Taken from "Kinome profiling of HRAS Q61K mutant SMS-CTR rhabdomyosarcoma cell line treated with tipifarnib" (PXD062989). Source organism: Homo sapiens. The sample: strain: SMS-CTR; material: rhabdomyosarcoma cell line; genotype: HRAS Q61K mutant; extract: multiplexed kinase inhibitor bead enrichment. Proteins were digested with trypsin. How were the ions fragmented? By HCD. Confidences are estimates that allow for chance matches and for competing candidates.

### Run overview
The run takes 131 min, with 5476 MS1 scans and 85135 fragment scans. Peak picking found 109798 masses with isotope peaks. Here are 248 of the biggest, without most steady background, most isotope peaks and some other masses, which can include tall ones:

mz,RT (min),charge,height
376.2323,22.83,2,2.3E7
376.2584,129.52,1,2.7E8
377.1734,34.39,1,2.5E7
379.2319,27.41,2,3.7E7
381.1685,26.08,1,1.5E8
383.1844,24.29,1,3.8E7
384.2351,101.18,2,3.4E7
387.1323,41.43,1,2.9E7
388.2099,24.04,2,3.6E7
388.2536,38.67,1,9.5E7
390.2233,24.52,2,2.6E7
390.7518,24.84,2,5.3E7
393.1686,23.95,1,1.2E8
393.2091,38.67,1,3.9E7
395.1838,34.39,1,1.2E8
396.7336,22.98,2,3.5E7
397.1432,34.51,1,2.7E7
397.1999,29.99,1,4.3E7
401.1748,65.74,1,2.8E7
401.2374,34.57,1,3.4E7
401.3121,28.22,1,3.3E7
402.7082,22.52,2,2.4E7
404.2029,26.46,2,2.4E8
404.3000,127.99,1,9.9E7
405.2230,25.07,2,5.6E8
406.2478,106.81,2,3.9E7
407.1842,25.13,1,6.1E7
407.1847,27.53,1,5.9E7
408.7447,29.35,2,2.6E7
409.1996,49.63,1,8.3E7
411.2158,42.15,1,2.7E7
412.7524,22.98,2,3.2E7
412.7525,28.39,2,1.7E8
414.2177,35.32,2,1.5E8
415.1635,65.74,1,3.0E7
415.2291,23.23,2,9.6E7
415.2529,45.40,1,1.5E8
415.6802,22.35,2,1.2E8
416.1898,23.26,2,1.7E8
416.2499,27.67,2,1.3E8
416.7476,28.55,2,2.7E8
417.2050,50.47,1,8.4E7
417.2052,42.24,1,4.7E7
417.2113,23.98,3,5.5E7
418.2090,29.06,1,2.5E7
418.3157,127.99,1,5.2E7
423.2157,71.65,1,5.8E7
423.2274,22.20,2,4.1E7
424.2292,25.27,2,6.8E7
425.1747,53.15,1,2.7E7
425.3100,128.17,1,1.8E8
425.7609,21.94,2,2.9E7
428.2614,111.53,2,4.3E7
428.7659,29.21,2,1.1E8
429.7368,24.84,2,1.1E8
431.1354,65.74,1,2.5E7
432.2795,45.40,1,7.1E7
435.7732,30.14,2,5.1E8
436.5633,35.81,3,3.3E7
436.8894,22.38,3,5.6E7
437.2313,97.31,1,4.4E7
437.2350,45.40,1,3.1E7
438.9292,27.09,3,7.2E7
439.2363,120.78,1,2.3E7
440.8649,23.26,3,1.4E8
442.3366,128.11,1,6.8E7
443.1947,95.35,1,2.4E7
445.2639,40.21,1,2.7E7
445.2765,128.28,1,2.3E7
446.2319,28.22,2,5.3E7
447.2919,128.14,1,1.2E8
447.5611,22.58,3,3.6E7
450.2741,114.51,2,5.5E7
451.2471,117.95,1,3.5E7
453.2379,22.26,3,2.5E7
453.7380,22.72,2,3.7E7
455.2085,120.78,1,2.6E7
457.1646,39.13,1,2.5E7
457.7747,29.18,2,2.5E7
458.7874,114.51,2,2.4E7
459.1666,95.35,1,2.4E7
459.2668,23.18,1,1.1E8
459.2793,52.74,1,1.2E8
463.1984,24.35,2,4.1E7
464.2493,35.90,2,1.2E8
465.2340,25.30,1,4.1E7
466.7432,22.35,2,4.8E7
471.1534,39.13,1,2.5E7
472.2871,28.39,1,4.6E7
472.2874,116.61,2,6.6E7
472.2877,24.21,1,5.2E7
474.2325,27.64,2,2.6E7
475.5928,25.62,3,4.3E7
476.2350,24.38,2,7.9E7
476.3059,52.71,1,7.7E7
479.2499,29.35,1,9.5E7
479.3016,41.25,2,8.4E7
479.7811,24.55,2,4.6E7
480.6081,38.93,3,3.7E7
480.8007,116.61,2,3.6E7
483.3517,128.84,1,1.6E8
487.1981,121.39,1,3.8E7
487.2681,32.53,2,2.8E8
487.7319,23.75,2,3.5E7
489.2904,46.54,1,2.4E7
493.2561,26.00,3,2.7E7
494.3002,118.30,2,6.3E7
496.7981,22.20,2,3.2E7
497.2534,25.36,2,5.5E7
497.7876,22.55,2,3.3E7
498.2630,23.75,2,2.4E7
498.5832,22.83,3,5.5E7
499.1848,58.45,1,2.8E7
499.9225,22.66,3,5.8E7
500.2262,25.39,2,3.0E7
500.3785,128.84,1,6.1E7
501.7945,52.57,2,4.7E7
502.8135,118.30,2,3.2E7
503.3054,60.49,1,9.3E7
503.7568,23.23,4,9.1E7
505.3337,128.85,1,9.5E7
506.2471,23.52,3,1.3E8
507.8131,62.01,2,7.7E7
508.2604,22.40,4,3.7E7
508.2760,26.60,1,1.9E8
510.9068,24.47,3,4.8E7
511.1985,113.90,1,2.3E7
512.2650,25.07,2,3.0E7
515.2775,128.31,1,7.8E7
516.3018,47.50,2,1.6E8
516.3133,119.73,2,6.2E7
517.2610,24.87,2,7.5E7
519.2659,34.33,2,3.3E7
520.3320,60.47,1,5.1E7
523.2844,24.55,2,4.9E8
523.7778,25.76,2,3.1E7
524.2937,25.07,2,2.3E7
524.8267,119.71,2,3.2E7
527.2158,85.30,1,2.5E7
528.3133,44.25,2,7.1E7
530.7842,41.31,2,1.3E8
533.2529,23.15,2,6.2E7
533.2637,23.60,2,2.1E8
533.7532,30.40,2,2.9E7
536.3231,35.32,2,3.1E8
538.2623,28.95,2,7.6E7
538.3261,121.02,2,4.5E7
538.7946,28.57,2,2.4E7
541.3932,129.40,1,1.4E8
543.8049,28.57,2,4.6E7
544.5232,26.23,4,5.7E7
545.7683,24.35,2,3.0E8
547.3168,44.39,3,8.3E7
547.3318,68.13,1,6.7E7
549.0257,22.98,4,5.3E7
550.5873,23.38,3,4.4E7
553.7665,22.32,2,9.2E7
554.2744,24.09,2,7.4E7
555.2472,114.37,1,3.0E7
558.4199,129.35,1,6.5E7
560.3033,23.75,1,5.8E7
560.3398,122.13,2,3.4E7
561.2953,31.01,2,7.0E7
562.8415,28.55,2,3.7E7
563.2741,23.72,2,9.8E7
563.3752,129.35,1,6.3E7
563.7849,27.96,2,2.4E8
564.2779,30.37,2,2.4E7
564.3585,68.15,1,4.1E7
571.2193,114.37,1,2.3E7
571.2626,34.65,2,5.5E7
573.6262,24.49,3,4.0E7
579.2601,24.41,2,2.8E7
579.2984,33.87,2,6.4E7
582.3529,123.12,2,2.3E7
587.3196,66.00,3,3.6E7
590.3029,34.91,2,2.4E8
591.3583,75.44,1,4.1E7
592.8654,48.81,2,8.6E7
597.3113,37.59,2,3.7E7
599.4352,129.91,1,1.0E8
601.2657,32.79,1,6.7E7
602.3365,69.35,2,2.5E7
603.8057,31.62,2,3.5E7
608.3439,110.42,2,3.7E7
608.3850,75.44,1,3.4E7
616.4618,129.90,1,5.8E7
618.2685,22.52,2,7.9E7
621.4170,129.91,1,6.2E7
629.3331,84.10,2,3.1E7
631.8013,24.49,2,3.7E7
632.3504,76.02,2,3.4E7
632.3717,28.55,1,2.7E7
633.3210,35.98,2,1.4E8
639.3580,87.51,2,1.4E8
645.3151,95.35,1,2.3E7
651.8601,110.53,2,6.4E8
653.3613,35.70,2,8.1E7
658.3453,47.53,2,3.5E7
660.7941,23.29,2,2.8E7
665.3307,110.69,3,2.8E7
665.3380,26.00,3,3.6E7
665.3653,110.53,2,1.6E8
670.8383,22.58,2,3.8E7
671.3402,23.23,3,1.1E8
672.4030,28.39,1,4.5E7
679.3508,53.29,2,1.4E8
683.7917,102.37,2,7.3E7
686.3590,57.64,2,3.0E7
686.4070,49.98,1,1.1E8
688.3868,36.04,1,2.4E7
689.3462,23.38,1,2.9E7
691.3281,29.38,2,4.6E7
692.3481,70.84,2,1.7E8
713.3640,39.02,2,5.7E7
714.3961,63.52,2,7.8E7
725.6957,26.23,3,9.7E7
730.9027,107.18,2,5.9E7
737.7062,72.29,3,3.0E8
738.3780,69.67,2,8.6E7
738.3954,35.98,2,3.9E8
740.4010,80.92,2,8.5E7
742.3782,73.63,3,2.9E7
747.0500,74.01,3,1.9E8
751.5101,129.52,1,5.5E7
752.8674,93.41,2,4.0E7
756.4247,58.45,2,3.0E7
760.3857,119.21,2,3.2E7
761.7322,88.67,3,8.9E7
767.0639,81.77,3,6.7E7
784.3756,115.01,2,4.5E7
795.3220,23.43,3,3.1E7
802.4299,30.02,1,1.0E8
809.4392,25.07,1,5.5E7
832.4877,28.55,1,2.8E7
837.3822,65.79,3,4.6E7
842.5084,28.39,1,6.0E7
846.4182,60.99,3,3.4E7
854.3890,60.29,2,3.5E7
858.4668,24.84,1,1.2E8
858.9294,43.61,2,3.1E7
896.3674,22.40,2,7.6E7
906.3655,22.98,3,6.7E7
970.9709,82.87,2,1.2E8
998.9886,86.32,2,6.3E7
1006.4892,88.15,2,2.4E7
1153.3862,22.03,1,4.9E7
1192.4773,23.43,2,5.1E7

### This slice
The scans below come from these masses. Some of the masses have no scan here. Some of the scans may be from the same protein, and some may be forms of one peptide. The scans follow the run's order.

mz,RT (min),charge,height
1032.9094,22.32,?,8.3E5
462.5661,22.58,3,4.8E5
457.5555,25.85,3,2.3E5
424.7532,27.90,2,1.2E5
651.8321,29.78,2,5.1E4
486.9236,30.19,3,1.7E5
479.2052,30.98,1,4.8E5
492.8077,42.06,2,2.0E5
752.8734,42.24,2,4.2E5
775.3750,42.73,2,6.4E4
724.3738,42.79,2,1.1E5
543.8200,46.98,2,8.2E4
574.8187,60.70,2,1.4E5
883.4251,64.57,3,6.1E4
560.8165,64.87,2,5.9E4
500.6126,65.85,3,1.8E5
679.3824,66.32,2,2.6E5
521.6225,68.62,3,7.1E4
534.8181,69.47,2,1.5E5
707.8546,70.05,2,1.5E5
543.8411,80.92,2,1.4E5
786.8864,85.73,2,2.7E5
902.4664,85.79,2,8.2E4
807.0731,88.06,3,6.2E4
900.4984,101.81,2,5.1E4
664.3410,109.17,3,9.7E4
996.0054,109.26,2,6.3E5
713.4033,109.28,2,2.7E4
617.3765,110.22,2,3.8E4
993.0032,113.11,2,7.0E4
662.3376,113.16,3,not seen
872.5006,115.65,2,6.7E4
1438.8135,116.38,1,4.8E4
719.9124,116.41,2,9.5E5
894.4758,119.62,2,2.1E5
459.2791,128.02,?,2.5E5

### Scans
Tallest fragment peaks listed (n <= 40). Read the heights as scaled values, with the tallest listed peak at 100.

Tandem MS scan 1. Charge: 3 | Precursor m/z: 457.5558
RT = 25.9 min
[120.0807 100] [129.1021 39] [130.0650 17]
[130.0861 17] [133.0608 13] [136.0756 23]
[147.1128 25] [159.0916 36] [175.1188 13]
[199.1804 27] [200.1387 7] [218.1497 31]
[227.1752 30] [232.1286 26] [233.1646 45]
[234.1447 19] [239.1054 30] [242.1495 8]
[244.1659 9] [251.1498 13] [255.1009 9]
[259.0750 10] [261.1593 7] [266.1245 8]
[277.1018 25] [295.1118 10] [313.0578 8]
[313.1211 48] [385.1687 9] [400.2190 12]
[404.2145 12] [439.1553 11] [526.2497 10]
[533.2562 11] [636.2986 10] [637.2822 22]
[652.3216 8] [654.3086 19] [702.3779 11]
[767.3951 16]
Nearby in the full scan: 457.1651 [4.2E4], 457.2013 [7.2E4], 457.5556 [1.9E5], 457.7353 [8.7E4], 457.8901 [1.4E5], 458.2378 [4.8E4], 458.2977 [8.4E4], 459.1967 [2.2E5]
Proposed sequence: LLHQC[+57.0215]WEADAK
P(correct): 99%
Source protein: Mitogen-activated protein kinase kinase kinase 20 (MAP3K20, Q9NYL2)
Annotated peaks:
129.1021 y1-H2O
130.0861 y1-NH3
147.1128 y1
159.0916 imm W
199.1804 a2
200.1387 y2-H2O
218.1497 y2
227.1752 b2
404.2145 y4
533.2562 y5
652.3216 b5

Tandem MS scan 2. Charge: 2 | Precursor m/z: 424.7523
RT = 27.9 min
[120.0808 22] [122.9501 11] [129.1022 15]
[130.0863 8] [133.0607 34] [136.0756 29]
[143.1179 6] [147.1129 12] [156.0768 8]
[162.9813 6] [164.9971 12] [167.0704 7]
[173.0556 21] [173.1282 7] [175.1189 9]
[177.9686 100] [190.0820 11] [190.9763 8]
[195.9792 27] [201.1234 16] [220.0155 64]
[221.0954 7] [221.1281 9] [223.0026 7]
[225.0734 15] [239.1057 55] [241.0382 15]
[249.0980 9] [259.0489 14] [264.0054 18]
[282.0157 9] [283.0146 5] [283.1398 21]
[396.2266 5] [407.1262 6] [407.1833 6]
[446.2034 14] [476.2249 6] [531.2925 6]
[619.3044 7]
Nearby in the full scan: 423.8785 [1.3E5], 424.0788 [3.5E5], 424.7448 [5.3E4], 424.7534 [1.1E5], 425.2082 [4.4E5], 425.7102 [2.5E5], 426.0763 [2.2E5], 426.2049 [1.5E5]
Proposed sequence: [-17.0265]-QHVQILK
P(correct): 90%
Source protein: Tripartite motif-containing protein 59 (TRIM59, Q8IWR1) (or a close relative)
Annotated peaks:
129.1022 y1-H2O
130.0863 y1-NH3
147.1129 y1
249.0980 b2
476.2249 b4

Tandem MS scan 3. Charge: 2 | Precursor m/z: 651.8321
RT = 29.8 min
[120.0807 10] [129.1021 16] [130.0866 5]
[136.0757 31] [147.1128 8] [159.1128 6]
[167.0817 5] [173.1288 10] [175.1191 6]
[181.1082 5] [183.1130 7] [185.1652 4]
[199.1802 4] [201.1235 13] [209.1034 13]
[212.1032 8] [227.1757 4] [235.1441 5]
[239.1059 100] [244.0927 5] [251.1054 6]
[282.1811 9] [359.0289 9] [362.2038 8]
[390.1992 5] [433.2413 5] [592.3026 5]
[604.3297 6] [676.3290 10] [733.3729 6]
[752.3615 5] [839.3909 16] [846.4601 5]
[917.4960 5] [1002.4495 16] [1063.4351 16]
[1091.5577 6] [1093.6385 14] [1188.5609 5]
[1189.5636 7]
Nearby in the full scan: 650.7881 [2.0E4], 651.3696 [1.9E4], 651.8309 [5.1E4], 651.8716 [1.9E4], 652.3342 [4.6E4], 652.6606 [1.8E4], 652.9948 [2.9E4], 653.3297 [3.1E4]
Proposed sequence: PNSSALETLGGEK
P(correct): 90%
Source protein: Serine/threonine-protein kinase 10 (STK10, O94804)
Annotated peaks:
129.1021 y1-H2O
130.0866 y1-NH3
147.1128 y1
212.1032 b2
390.1992 y4
604.3297 y6
733.3729 y7
846.4601 y8
917.4960 y9
1091.5577 y11

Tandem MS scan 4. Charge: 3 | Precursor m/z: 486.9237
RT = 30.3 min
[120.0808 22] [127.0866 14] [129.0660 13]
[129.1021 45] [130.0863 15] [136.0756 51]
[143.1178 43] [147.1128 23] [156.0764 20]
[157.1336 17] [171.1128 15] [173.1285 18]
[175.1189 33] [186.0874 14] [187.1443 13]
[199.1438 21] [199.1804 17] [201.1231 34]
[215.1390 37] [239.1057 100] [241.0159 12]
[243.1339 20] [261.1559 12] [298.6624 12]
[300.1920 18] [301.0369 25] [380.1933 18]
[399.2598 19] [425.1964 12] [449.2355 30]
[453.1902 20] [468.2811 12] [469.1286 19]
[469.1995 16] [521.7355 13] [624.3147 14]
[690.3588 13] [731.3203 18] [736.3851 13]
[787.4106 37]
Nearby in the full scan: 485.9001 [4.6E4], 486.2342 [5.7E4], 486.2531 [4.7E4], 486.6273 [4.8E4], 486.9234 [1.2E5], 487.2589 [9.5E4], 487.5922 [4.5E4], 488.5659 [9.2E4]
Proposed sequence: LEHPFVSSITSNK
P(correct): 99%
Source protein: Serine/threonine-protein kinase 10 (STK10, O94804)
Annotated peaks:
120.0808 imm F
129.1021 y1-H2O
130.0863 y1-NH3
147.1128 y1
215.1390 a2
243.1339 b2
261.1559 y2
380.1933 b3
449.2355 y4
624.3147 b5
736.3851 y7

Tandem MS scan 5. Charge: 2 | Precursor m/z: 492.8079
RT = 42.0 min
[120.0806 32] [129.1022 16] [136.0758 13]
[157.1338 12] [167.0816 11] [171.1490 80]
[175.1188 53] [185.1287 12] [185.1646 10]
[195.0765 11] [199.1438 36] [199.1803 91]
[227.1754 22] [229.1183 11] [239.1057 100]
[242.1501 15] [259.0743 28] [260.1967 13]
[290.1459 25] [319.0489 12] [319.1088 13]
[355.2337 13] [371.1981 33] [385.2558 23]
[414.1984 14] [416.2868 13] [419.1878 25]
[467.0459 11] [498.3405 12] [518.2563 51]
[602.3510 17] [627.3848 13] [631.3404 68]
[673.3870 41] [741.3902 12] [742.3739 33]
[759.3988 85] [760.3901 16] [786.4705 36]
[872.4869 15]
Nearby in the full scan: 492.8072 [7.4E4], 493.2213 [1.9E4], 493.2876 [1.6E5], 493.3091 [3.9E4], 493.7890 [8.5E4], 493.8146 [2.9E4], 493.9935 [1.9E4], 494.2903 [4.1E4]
Proposed sequence: VVIAADGVLK
P(correct): 99%
Source protein: Mitogen-activated protein kinase kinase kinase 20 (MAP3K20, Q9NYL2)
Annotated peaks:
129.1022 y1-H2O
171.1490 a2
199.1438 b2
260.1967 y2
355.2337 int VIAA
416.2868 y4
602.3510 y6
673.3870 y7
786.4705 y8

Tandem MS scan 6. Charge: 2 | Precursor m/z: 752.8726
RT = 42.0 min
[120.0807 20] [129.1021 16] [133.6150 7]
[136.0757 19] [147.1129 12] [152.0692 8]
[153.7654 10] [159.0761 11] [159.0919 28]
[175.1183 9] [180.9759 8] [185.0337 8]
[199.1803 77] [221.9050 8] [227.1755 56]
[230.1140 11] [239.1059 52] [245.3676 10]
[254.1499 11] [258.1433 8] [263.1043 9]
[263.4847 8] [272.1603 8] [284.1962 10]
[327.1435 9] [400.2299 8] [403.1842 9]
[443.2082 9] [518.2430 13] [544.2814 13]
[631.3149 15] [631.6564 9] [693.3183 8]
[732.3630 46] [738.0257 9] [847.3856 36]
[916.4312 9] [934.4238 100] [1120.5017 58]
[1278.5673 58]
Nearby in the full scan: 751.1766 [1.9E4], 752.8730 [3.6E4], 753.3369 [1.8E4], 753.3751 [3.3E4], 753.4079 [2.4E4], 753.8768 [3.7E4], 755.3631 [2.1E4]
Proposed sequence: LLGTWSDTSSGGPAR
P(correct): 99%
Source protein: Protein transport protein Sec61 subunit alpha isoform 1 (SEC61A1, P61619)
Annotated peaks:
159.0761 int GT
159.0919 imm W
175.1183 y1
199.1803 a2
227.1755 b2
254.1499 int LGT-H2O
272.1603 int LGT
284.1962 b3
400.2299 y4
544.2814 y6
631.3149 y7
732.3630 y8
847.3856 y9
934.4238 y10
1120.5017 y11
1278.5673 y13

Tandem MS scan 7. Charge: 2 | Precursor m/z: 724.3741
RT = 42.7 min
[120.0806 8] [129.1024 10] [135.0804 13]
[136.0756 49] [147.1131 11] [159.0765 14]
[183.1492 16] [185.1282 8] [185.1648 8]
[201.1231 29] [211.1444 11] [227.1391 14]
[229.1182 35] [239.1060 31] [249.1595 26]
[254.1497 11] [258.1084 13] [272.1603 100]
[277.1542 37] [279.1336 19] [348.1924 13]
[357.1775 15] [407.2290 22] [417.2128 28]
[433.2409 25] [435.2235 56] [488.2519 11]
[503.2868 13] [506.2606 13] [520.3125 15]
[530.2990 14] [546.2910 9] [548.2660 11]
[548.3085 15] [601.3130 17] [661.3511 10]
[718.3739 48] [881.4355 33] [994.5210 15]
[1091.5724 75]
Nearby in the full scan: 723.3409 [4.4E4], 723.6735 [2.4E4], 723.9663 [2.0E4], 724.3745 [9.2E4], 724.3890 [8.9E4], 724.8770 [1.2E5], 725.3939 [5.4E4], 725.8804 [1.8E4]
Proposed sequence: VEQPLYGLDGSAAK
P(correct): 99%
Source protein: Serine/threonine-protein kinase tousled-like 2 (TLK2, Q86UE8)
Annotated peaks:
129.1024 y1-H2O
136.0756 imm Y
147.1131 y1
159.0765 int SA
183.1492 int PL-CO
201.1231 a2
211.1444 int PL
229.1182 b2
249.1595 int LY-CO
258.1084 int EQ
272.1603 y3-NH3
277.1542 int LY
357.1775 b3
433.2409 y5
546.2910 y11++
548.2660 y6
601.3130 y12-H2O++
661.3511 y7
718.3739 y8
881.4355 y9
994.5210 y10
1091.5724 y11

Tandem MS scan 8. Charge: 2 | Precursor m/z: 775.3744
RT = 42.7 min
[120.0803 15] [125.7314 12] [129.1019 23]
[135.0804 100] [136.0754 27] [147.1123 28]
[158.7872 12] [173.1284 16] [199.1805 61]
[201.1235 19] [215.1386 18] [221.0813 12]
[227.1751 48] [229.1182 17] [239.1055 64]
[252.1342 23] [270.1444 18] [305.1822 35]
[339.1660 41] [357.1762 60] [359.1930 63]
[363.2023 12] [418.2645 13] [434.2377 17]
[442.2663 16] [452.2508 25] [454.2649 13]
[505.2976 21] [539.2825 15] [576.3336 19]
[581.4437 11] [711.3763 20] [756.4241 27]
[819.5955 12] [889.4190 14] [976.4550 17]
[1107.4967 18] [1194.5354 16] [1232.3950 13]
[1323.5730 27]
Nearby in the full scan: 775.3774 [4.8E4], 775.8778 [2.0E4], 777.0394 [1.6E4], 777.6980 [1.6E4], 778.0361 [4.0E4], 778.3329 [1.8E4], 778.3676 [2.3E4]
Proposed sequence: ILESMSNDTSLPDK
P(correct): 99%
Source protein: Mitogen-activated protein kinase kinase kinase 20 (MAP3K20, Q9NYL2)
Annotated peaks:
129.1019 y1-H2O
147.1123 y1
199.1805 a2
227.1751 b2
359.1930 y3
454.2649 y4-H2O
889.4190 y8
976.4550 y9
1107.4967 y10
1194.5354 y11
1323.5730 y12

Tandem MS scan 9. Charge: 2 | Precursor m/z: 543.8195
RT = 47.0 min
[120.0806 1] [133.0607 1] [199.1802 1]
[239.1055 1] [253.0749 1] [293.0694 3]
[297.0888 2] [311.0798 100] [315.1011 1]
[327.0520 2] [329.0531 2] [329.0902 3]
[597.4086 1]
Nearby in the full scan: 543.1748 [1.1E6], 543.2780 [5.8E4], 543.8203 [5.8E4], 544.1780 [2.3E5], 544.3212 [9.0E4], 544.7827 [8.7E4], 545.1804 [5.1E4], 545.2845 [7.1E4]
Proposed sequence: ILVGNGLIC[+57.0215]K
P(correct): 40%
Source protein: Tyrosine-protein kinase Fyn (FYN, P06241), if the peptide is right
Annotated peaks:
199.1802 a2

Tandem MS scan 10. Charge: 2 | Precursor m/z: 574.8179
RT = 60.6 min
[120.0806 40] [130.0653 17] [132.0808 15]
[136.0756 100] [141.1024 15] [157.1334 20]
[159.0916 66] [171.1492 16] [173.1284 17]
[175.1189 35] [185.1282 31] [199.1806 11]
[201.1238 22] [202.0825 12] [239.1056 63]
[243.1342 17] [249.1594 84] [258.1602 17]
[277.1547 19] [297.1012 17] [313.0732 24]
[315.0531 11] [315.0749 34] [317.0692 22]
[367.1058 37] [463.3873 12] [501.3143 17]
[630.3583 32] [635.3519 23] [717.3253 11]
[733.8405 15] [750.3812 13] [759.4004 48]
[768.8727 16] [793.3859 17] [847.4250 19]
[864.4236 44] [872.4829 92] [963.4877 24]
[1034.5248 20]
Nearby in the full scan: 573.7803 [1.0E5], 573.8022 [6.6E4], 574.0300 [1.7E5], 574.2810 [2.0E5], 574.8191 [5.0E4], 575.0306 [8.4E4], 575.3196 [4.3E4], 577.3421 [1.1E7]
Proposed sequence: unidentified

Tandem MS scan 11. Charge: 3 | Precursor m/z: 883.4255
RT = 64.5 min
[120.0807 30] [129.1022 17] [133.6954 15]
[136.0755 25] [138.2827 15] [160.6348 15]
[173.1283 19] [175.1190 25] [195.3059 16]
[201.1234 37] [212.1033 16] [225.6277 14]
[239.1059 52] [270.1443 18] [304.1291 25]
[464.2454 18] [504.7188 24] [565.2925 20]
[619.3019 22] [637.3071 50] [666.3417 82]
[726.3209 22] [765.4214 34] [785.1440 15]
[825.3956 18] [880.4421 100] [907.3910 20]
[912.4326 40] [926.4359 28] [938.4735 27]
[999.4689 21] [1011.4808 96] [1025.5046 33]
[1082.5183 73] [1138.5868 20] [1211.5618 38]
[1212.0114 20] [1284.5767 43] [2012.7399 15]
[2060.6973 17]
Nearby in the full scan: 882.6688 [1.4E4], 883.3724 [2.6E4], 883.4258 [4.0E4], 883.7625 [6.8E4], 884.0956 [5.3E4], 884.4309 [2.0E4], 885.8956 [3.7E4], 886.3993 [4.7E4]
Proposed sequence: LSPNYDHVVLGGGQEAMDVTTTSTR
P(correct): 99%
Source protein: Eukaryotic translation initiation factor 3 subunit I (EIF3I, Q13347)
Annotated peaks:
136.0755 imm Y
173.1283 a2
175.1190 y1
201.1234 b2
212.1033 int PN
464.2454 y4
565.2925 y5
666.3417 y6
726.3209 int PNYDHV
765.4214 y7
880.4421 y8
926.4359 b8
1011.4808 y9
1025.5046 b9
1082.5183 y10
1138.5868 b10
1211.5618 y11

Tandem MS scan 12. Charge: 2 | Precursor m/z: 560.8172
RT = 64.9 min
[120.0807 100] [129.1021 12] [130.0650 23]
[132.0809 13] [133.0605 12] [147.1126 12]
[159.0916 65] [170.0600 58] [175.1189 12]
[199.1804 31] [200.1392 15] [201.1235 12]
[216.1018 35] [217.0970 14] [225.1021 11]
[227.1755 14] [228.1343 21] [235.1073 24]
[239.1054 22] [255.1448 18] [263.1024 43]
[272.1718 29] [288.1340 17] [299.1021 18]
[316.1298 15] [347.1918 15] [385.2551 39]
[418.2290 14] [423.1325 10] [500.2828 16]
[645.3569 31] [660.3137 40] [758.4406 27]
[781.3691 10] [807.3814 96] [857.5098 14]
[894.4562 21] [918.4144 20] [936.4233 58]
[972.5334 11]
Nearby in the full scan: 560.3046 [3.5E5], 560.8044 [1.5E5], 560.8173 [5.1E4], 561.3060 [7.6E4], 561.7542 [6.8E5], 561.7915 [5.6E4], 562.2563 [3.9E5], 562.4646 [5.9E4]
Proposed sequence: ILLDEAFTAK
P(correct): 65%
Source protein: Interleukin-1 receptor-associated kinase 4 (IRAK4, Q9NWZ3), if the peptide is right
Annotated peaks:
120.0807 imm F
129.1021 y1-H2O
147.1126 y1
199.1804 a2
200.1392 y2-H2O
201.1235 y2-NH3
227.1755 b2
781.3691 y7
894.4562 y8

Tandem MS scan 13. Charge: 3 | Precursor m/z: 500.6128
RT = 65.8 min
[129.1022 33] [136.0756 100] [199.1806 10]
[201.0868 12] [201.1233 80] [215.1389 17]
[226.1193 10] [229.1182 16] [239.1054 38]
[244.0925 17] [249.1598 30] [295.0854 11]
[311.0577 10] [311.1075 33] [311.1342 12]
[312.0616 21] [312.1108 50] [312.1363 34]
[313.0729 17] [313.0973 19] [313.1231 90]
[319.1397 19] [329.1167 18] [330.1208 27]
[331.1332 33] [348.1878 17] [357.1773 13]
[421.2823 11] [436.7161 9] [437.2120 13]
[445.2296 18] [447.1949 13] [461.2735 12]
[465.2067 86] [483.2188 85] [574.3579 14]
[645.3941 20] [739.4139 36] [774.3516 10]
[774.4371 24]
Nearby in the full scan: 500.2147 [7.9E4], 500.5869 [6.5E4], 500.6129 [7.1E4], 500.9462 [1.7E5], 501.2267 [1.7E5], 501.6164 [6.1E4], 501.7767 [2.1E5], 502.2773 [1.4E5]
Proposed sequence: YLNEIKPPIIHY
P(correct): 60%
Source protein: Serine/threonine-protein kinase tousled-like 2 (TLK2, Q86UE8) (or a close relative), if the peptide is right
Annotated peaks:
136.0756 imm Y
249.1598 a2
319.1397 y2
739.4139 y6

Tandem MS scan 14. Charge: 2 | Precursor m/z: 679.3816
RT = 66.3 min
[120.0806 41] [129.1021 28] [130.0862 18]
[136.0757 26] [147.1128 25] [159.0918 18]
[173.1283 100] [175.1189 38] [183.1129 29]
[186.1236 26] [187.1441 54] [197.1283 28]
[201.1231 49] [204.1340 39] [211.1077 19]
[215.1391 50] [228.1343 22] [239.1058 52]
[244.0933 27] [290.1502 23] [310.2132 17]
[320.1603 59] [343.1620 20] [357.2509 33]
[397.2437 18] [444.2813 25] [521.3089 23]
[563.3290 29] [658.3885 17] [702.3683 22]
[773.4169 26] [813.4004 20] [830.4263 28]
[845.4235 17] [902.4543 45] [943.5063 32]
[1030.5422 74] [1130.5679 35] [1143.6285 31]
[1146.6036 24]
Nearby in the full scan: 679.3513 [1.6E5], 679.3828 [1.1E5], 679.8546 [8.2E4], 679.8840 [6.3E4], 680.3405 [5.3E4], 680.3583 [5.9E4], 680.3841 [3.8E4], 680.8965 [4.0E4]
Proposed sequence: LTISLQEESPLK
P(correct): 99%
Source protein: Tripartite motif-containing protein 59 (TRIM59, Q8IWR1) (or a close relative)
Annotated peaks:
129.1021 y1-H2O
130.0862 y1-NH3
147.1128 y1
187.1441 a2
197.1283 b2-H2O
215.1391 b2
310.2132 b3-H2O
357.2509 y3
397.2437 b4-H2O
444.2813 y4
702.3683 y6
813.4004 y7-NH3
830.4263 y7
943.5063 y8
1030.5422 y9
1143.6285 y10

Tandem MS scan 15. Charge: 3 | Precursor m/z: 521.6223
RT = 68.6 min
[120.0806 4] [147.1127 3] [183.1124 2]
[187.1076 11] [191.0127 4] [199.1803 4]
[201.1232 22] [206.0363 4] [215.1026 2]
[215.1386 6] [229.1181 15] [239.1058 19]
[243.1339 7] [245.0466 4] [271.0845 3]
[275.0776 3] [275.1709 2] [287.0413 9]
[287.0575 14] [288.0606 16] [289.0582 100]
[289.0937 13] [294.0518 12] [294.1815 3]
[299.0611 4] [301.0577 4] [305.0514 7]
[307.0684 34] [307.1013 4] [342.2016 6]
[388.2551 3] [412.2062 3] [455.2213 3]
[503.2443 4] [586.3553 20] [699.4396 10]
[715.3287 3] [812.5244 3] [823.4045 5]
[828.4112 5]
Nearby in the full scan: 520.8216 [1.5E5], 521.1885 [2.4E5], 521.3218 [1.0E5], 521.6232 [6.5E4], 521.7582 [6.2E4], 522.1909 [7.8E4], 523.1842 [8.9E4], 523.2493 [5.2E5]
Proposed sequence: LEIITGLPAVDEHR
P(correct): 20%
Other contenders: DKLRLC[+57.0215]QNFLQK - 5%
Source protein: Interleukin-1 receptor-associated kinase 4 (IRAK4, Q9NWZ3), if the peptide is right
Annotated peaks, assuming the first:
215.1386 a2
243.1339 b2
412.2062 y7++
823.4045 y7

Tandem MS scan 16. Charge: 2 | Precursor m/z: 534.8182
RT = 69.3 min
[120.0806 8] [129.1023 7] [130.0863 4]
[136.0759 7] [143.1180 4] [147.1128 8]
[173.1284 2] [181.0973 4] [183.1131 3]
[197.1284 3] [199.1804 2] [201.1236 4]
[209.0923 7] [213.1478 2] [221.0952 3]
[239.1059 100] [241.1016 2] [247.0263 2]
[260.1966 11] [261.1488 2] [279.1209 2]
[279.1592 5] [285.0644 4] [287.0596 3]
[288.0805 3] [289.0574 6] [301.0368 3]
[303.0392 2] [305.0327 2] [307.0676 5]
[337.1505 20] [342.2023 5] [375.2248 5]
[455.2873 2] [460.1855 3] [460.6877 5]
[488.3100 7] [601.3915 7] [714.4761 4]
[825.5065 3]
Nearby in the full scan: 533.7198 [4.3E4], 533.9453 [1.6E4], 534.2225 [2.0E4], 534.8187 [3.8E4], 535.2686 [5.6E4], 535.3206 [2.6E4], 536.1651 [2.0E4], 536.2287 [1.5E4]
Proposed sequence: EPQLLLDIK
P(correct): 99%
Source protein: Interleukin-1 receptor-associated kinase 4 (IRAK4, Q9NWZ3)
Annotated peaks:
129.1023 y1-H2O
130.0863 y1-NH3
147.1128 y1
209.0923 b2-H2O
260.1966 y2
337.1505 b3-H2O
342.2023 int LLD
375.2248 y3
455.2873 int LLLD
488.3100 y4
601.3915 y5
714.4761 y6
825.5065 y7-NH3

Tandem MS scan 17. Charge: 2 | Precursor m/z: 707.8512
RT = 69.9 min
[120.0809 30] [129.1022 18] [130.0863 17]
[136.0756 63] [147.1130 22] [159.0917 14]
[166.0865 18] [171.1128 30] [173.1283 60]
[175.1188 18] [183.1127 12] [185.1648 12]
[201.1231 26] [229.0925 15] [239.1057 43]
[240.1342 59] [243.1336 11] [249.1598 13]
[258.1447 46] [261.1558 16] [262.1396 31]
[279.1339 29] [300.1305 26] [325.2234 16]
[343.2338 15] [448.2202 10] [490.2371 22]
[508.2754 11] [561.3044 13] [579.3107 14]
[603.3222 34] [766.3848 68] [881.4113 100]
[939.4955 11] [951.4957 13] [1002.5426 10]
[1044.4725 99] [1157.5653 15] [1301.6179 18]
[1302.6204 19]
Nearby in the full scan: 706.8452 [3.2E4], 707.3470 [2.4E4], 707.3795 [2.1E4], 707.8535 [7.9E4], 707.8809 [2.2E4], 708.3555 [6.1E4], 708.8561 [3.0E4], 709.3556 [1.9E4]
Proposed sequence: LGSLYDYINSNR
P(correct): 99%
Source protein: Mitogen-activated protein kinase kinase kinase 20 (MAP3K20, Q9NYL2)
Annotated peaks:
136.0756 imm Y
171.1128 b2
173.1283 int SL-CO
175.1188 y1
183.1127 int SL-H2O
201.1231 int SL
240.1342 b3-H2O
258.1447 b3
490.2371 y4
603.3222 y5
766.3848 y6
881.4113 y7
1044.4725 y8
1157.5653 y9
1301.6179 y11
1302.6204 y11 iso1

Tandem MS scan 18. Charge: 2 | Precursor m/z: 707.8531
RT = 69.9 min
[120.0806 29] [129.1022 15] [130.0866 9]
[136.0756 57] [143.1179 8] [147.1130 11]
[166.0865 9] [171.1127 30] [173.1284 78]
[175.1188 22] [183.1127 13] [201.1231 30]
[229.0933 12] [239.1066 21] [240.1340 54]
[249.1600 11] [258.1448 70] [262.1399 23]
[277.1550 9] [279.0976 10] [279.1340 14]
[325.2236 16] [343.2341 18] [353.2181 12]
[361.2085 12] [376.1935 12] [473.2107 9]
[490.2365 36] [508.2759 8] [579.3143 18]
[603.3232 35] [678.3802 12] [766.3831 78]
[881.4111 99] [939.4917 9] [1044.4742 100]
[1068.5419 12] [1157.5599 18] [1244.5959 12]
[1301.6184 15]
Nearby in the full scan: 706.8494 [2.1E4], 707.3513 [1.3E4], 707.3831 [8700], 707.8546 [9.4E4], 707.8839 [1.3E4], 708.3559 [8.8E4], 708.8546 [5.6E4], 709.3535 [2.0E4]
The same precursor as scan 17 and at about the same time. Shared peaks include that scan's y1, y4, y5, y6, y7, y8, y9 and y11.
Proposed sequence: LGSLYDYINSNR
P(correct): 99%
Source protein: Mitogen-activated protein kinase kinase kinase 20 (MAP3K20, Q9NYL2)
Annotated peaks:
136.0756 imm Y
143.1179 a2
171.1127 b2
173.1284 int SL-CO
175.1188 y1
183.1127 int SL-H2O
201.1231 int SL
240.1340 b3-H2O
249.1600 int LY-CO
258.1448 b3
277.1550 int LY
279.0976 int YD
353.2181 b4-H2O
376.1935 y3
473.2107 y4-NH3
490.2365 y4
603.3232 y5
766.3831 y6
881.4111 y7
1044.4742 y8
1157.5599 y9
1244.5959 y10
1301.6184 y11

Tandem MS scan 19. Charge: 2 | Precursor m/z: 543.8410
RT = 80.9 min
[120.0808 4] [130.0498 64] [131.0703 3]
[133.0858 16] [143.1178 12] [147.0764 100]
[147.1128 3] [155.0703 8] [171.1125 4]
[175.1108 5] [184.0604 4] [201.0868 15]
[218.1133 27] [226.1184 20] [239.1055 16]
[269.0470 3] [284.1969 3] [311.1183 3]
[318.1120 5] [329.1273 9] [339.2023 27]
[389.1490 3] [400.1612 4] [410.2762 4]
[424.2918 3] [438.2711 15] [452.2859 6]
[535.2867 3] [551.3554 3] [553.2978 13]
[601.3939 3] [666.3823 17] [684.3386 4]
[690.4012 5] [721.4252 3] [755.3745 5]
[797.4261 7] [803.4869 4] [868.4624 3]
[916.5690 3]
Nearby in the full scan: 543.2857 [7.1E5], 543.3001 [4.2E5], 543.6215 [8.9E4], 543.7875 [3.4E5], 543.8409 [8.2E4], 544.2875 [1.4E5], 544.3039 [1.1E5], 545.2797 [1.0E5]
Proposed sequence: GILLTELVTK
P(correct): 65%
Source protein: Tyrosine-protein kinase Fyn (FYN, P06241), if the peptide is right
Annotated peaks:
143.1178 a2
147.1128 y1
171.1125 b2
284.1969 b3
690.4012 y6
803.4869 y7
916.5690 y8

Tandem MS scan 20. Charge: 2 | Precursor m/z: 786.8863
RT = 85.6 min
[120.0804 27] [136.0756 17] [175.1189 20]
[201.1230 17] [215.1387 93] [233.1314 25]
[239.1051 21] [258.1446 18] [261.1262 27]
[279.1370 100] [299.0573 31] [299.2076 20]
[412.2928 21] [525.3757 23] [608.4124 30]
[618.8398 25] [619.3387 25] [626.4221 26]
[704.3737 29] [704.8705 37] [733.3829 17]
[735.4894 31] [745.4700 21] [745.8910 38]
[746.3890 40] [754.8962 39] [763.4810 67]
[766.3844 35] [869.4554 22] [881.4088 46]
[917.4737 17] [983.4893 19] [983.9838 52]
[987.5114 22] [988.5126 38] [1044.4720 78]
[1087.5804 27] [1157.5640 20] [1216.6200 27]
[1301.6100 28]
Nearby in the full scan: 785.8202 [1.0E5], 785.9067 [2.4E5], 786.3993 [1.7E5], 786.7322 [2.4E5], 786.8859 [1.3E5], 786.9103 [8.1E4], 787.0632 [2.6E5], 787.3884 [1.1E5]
Compared with scan 18, the neutral mass is about 158.07 Da heavier. The peaks in common include that scan's y1, y6, y7, y8, y9 and y11.
Proposed sequence: ASLGSLYDYINSNR
P(correct): 90%
Source protein: Mitogen-activated protein kinase kinase kinase 20 (MAP3K20, Q9NYL2)
Annotated peaks:
136.0756 imm Y
175.1189 y1
766.3844 y6
881.4088 y7
1044.4720 y8
1157.5640 y9
1301.6100 y11

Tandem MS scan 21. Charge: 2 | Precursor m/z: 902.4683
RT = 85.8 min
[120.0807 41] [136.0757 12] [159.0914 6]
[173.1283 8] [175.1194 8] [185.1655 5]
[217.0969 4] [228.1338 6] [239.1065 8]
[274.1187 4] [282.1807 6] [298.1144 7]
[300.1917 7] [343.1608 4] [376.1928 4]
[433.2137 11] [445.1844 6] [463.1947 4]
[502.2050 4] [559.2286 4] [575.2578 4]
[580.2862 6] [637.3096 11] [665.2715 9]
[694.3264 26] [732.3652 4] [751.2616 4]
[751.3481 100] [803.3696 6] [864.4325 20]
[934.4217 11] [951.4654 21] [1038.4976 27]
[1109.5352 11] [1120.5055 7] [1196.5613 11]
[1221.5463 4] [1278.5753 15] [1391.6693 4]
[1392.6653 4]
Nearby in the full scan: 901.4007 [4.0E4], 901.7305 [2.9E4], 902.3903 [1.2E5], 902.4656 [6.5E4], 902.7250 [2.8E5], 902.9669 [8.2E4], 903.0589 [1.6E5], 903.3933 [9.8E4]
Against scan 6, the neutral mass is about 299.19 Da heavier. Shared peaks include that scan's y1, y8, y10, y11 and y13.
Proposed sequence: LVSLLGTWSDTSSGGPAR
P(correct): 90%
Source protein: Protein transport protein Sec61 subunit alpha isoform 1 (SEC61A1, P61619)
Annotated peaks:
159.0914 imm W
175.1194 y1
185.1655 a2
282.1807 b3-H2O
300.1917 b3
732.3652 y8
934.4217 y10
1120.5055 y11
1221.5463 y12
1278.5753 y13
1391.6693 y14
1392.6653 y14 iso1

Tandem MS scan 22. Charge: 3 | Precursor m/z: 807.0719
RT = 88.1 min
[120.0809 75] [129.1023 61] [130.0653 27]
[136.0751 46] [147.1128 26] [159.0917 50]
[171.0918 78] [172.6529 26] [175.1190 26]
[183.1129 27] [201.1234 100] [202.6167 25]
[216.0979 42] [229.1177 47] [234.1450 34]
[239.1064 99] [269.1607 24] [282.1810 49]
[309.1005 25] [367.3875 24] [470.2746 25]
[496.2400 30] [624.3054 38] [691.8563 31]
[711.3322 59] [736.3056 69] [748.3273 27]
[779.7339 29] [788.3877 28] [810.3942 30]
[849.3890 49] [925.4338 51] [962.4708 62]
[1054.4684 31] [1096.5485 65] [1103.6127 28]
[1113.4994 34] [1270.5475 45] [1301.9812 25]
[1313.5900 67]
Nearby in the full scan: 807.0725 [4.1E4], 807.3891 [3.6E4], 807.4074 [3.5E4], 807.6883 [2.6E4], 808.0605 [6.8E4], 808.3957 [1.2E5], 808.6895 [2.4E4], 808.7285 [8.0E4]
Proposed sequence: VEPPFKPLLQSEEDVSQFDSK
P(correct): 99%
Source protein: Ribosomal protein S6 kinase beta-1 (RPS6KB1, P23443)
Annotated peaks:
120.0809 imm F
129.1023 y1-H2O
147.1128 y1
201.1234 a2
229.1177 b2
234.1450 y2
470.2746 int PPFK
496.2400 y4
624.3054 y5
711.3322 y6
810.3942 y7
925.4338 y8
1054.4684 y9
1270.5475 y11

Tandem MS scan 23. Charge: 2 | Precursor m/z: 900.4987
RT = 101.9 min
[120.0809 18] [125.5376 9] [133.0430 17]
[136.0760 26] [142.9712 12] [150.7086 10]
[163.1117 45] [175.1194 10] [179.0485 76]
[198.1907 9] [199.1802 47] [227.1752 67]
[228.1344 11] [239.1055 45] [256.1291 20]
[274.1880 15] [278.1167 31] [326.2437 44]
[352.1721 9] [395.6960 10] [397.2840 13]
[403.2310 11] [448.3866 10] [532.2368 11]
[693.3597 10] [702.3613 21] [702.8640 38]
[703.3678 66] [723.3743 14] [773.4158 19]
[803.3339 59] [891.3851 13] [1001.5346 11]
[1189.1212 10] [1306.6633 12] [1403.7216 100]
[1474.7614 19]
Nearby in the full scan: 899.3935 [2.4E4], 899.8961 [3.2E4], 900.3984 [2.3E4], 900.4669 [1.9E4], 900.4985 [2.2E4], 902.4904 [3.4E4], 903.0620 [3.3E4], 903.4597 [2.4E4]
Proposed sequence: LIVAPGTFEVQIEEVR
P(correct): 99%
Source protein: Interleukin enhancer-binding factor 2 (ILF2, Q12905)
Annotated peaks:
120.0809 imm F
175.1194 y1
199.1802 a2
227.1752 b2
228.1344 int VQ
256.1291 int PGT
274.1880 y2
326.2437 b3
397.2840 b4
403.2310 y3
693.3597 y12-H2O++
702.3613 y12++
773.4158 y6
1001.5346 y8
1306.6633 y11
1403.7216 y12
1474.7614 y13

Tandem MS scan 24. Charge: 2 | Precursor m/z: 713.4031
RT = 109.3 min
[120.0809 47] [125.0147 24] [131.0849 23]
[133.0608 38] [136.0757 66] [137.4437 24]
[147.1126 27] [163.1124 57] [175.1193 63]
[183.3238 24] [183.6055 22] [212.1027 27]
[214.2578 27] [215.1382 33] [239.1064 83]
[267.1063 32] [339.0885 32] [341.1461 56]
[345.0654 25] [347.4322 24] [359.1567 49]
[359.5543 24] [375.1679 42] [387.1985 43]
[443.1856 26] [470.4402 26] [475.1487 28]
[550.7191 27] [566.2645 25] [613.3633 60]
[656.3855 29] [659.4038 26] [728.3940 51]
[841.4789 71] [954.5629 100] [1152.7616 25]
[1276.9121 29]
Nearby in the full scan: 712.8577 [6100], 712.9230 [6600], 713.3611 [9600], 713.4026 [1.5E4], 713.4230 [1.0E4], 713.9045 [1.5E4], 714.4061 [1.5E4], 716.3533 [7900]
Proposed sequence: ETQILLDLLPDR
P(correct): 99%
Source protein: N6-Methyl-AMP deaminase (MAPDA, Q6DHV7)
Annotated peaks:
175.1193 y1
341.1461 b3-H2O
359.1567 b3
387.1985 y3
613.3633 y5
728.3940 y6
841.4789 y7
954.5629 y8

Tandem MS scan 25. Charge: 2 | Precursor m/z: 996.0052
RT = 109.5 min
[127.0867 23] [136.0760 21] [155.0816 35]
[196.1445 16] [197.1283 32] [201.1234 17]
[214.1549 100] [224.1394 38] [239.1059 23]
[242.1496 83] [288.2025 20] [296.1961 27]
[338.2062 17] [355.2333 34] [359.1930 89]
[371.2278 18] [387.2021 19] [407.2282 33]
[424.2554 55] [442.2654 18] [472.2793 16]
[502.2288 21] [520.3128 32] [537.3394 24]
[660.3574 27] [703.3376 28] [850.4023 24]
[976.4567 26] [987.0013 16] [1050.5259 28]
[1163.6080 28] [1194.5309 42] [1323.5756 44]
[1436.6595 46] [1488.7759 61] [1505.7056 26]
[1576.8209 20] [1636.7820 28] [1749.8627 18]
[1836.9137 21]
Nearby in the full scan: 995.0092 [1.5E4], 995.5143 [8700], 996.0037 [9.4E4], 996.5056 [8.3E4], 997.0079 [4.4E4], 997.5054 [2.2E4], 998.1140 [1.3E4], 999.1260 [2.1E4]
Against scan 8, this peptide measures about 441.26 Da heavier. Shared peaks include that scan's y3, y9, y11 and y12.
Proposed sequence: QIISILESMSNDTSLPDK
P(correct): 99%
Source protein: Mitogen-activated protein kinase kinase kinase 20 (MAP3K20, Q9NYL2)
Annotated peaks:
201.1234 int IS
214.1549 a2
224.1394 b2-H2O
242.1496 b2
338.2062 b3-NH3
355.2333 b3
359.1930 y3
424.2554 b4-H2O
442.2654 b4
472.2793 y4
537.3394 b5-H2O
660.3574 y6
976.4567 y9
987.0013 p-H2O++
1194.5309 y11
1323.5756 y12
1436.6595 y13
1636.7820 y15
1749.8627 y16

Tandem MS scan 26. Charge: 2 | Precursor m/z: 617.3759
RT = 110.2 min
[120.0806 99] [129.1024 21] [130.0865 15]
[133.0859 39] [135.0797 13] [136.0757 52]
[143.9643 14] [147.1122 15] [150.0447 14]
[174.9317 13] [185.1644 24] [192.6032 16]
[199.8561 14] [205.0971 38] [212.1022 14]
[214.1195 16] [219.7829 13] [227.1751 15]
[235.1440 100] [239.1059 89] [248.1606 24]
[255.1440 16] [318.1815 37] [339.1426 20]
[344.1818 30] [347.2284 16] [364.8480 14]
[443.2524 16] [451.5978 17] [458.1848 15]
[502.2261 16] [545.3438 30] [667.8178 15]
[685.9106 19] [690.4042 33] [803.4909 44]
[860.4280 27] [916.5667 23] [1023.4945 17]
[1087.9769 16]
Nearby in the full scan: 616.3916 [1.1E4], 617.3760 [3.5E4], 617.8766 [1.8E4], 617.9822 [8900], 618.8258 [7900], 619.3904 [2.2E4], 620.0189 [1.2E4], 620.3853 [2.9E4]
Proposed sequence: FGILLTELVTK
P(correct): 99%
Source protein: Tyrosine-protein kinase Fyn (FYN, P06241)
Annotated peaks:
120.0806 imm F
129.1024 y1-H2O
130.0865 y1-NH3
147.1122 y1
205.0971 b2
248.1606 y2
318.1815 b3
344.1818 int LTE
347.2284 y3
443.2524 int TELV
690.4042 y6
803.4909 y7
916.5667 y8

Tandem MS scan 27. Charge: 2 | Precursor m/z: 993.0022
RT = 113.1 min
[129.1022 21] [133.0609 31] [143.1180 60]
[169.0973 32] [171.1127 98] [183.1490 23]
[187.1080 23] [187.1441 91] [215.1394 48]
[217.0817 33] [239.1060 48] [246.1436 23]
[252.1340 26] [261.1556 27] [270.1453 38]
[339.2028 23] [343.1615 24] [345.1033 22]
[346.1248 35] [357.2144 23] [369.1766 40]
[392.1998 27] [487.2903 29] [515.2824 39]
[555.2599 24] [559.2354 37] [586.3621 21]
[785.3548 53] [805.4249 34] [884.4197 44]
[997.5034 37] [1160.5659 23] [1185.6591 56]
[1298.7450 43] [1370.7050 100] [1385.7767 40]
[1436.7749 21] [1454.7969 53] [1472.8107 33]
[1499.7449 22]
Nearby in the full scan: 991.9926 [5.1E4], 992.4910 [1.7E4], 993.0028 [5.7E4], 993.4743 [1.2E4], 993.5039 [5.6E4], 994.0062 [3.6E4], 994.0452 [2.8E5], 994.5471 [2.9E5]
Proposed sequence: AVVSEEPIYIVTEYMNK
P(correct): 99%
Source protein: Tyrosine-protein kinase Fyn (FYN, P06241)
Annotated peaks:
129.1022 y1-H2O
143.1180 a2
171.1127 b2
261.1556 y2
339.2028 b4-H2O
346.1248 int SEE
357.2144 b4
392.1998 y3
487.2903 int PIYI
555.2599 y4
586.3621 int PIYIV
785.3548 y6
884.4197 y7
997.5034 y8
1160.5659 y9
1370.7050 y11
1499.7449 y12

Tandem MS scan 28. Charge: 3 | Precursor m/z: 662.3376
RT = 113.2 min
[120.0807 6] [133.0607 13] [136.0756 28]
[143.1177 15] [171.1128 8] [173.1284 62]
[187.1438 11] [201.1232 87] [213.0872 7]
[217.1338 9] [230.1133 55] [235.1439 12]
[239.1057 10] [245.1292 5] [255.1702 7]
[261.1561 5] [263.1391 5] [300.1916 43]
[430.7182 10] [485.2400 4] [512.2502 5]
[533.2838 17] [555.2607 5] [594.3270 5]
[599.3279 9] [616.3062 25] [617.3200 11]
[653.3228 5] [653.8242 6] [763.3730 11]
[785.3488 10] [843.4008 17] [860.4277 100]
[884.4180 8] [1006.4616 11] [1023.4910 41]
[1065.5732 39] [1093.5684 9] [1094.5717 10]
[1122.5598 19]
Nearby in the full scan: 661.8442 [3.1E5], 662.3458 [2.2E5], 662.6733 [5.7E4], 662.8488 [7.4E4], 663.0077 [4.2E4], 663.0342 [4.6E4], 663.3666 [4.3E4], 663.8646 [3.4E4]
Same neutral mass as scan 27, in a different charge state and at about the same time. The peaks in common include that scan's b2, y2, y4, y6 and y7.
Proposed sequence: AVVSEEPIYIVTEYMNK
P(correct): 65%
Source protein: Tyrosine-protein kinase Fyn (FYN, P06241), if the peptide is right
Annotated peaks:
136.0756 imm Y
143.1177 a2
171.1128 b2
261.1561 y2
555.2607 y4
785.3488 y6
884.4180 y7

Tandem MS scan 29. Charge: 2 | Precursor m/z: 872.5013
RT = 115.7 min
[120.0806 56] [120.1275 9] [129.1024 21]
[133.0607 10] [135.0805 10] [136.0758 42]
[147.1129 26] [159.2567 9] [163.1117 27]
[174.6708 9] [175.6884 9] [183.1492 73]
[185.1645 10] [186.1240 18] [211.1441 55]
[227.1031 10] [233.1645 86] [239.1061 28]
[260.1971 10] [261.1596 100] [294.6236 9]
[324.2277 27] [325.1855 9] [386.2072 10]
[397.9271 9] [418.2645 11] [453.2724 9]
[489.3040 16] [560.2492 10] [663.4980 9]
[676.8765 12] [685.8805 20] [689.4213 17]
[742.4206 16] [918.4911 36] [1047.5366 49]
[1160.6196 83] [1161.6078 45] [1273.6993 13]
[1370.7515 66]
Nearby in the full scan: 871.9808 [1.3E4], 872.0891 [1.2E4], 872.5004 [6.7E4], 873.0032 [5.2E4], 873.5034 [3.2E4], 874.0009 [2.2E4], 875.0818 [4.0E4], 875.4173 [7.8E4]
Proposed sequence: LFLPILENDSIAGTIK
P(correct): 99%
Source protein: Negative elongation factor C/D (NELFCD, Q8IXH7)
Annotated peaks:
120.0806 imm F
129.1024 y1-H2O
147.1129 y1
183.1492 int LP-CO
211.1441 int LP
233.1645 a2
260.1971 y2
261.1596 b2
324.2277 int LPI
418.2645 y4
453.2724 int PILE
489.3040 y5
676.8765 y13-H2O++
685.8805 y13++
689.4213 y7
742.4206 y14++
918.4911 y9
1047.5366 y10
1160.6196 y11
1273.6993 y12
1370.7515 y13

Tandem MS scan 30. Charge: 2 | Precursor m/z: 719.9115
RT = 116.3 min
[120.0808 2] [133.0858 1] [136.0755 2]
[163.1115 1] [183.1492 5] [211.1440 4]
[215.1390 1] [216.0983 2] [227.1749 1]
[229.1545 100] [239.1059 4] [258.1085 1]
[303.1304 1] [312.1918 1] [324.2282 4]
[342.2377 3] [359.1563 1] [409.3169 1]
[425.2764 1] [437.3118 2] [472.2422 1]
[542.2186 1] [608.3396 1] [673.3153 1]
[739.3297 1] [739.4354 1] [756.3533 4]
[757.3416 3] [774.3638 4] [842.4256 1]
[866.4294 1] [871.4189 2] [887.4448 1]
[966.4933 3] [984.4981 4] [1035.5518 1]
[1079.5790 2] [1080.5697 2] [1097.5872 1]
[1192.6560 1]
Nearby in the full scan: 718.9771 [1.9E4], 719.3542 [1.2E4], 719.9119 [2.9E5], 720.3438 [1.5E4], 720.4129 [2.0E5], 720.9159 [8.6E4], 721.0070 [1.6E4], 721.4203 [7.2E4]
Proposed sequence: LTEQSNTPLLLPL
P(correct): 99%
Source protein: a variant or close relative of Mitogen-activated protein kinase kinase kinase 20 (MAP3K20, Q9NYL2)
Annotated peaks:
211.1440 y2-H2O
215.1390 b2
216.0983 int QS
227.1749 int LL
229.1545 y2
258.1085 int EQ
303.1304 int SNT
312.1918 int TPL
324.2282 y3-H2O
342.2377 y3
359.1563 int TEQ
425.2764 int TPLL
437.3118 y4-H2O
472.2422 b4
673.3153 b6
756.3533 b7-H2O
757.3416 b7-NH3
774.3638 b7
871.4189 b8
966.4933 b9-H2O
984.4981 b9
1079.5790 b10-H2O
1080.5697 b10-NH3
1097.5872 b10
1192.6560 b11-H2O

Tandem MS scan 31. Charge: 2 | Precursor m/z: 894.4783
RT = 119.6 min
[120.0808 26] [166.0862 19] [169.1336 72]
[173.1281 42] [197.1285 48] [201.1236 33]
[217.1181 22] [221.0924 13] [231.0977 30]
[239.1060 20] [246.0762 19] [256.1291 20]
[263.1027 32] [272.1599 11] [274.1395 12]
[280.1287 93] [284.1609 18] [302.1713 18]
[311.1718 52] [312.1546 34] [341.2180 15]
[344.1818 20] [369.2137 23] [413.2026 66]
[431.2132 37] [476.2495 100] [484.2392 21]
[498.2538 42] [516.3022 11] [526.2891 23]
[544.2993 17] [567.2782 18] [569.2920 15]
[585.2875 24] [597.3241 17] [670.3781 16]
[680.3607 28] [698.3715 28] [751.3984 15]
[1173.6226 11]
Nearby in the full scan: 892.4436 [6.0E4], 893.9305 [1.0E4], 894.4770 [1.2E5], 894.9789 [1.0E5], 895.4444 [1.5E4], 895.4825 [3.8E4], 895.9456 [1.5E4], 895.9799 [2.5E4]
Proposed sequence: SITEIAPTGIESLPVNF
P(correct): 99%
Source protein: Tripartite motif-containing protein 59 (TRIM59, Q8IWR1) (or a close relative)
Annotated peaks:
120.0808 imm F
166.0862 y1
169.1336 int PV-CO
173.1281 a2
197.1285 int PV
201.1236 b2
231.0977 int TE
256.1291 int PTG
263.1027 y2-NH3
272.1599 int TGI
280.1287 y2
284.1609 b3-H2O
302.1713 b3
311.1718 int PVN
344.1818 int ITE
369.2137 int PTGI
413.2026 b4-H2O
431.2132 b4
476.2495 y4
498.2538 int PTGIE
516.3022 a5
526.2891 b5-H2O
544.2993 b5
585.2875 int PTGIES
597.3241 b6-H2O
1173.6226 y11

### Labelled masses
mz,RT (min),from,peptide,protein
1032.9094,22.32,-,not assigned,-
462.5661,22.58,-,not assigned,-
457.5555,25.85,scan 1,LLHQC[+57.0215]WEADAK,MAP3K20
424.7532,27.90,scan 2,[-17.0265]-QHVQILK,TRIM59 (or a close relative)
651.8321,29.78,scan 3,PNSSALETLGGEK,STK10
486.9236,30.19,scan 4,LEHPFVSSITSNK,STK10
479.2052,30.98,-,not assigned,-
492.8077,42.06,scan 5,VVIAADGVLK,MAP3K20
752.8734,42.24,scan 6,LLGTWSDTSSGGPAR,SEC61A1
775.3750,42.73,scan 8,ILESMSNDTSLPDK,MAP3K20
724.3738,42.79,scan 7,VEQPLYGLDGSAAK,TLK2
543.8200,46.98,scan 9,ILVGNGLIC[+57.0215]K (only a guess),"FYN, if the peptide is right"
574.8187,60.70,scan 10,not assigned,-
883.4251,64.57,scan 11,LSPNYDHVVLGGGQEAMDVTTTSTR,EIF3I
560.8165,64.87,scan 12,ILLDEAFTAK (uncertain),"IRAK4, if the peptide is right"
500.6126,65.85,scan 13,YLNEIKPPIIHY (uncertain),"TLK2 (or a close relative), if the peptide is right"
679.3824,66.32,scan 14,LTISLQEESPLK,TRIM59 (or a close relative)
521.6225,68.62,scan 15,LEIITGLPAVDEHR (only a guess),"IRAK4, if the peptide is right"
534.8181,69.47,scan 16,EPQLLLDIK,IRAK4
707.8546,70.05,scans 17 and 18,LGSLYDYINSNR,MAP3K20
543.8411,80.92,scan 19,GILLTELVTK (uncertain),"FYN, if the peptide is right"
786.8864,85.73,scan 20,ASLGSLYDYINSNR,MAP3K20
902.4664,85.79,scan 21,LVSLLGTWSDTSSGGPAR,SEC61A1
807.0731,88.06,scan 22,VEPPFKPLLQSEEDVSQFDSK,RPS6KB1
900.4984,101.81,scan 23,LIVAPGTFEVQIEEVR,ILF2
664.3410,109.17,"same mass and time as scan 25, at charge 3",QIISILESMSNDTSLPDK,MAP3K20
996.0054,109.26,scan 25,QIISILESMSNDTSLPDK,MAP3K20
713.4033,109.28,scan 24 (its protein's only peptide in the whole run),ETQILLDLLPDR,MAPDA (rests on one peptide)
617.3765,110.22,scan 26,FGILLTELVTK,FYN
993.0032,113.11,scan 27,AVVSEEPIYIVTEYMNK,FYN
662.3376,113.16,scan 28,AVVSEEPIYIVTEYMNK (uncertain),"FYN, if the peptide is right"
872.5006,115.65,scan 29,LFLPILENDSIAGTIK,NELFCD
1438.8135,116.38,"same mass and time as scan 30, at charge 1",LTEQSNTPLLLPL,a variant or close relative of MAP3K20
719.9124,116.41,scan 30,LTEQSNTPLLLPL,a variant or close relative of MAP3K20
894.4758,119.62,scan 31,SITEIAPTGIESLPVNF,TRIM59 (or a close relative)
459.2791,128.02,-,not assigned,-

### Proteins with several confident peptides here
- Scans 1, 5, 8, 17, 18, 20, 25 and 30: 7 peptides of Mitogen-activated protein kinase kinase kinase 20 (MAP3K20, Q9NYL2) or of its close relatives.
- Scans 2, 14 and 31: 3 peptides of Tripartite motif-containing protein 59 (TRIM59, Q8IWR1). These scans cover residues 61-77, 238-249 and 259-265 of its 403 residues. Each could also come from a close relative.
- Scans 3 and 4: 2 peptides of Serine/threonine-protein kinase 10 (STK10, O94804). These scans cover residues 289-301 and 452-464 of its 968 residues.
- Scans 6 and 21: 2 peptides of Protein transport protein Sec61 subunit alpha isoform 1 (SEC61A1, P61619). These scans cover residues 317-334 of its 476 residues.
- Scans 26 and 27: 2 peptides of Tyrosine-protein kinase Fyn (FYN, P06241). These scans cover residues 331-347 and 452-462 of its 537 residues. Scans 9, 19 and 28 may belong here too.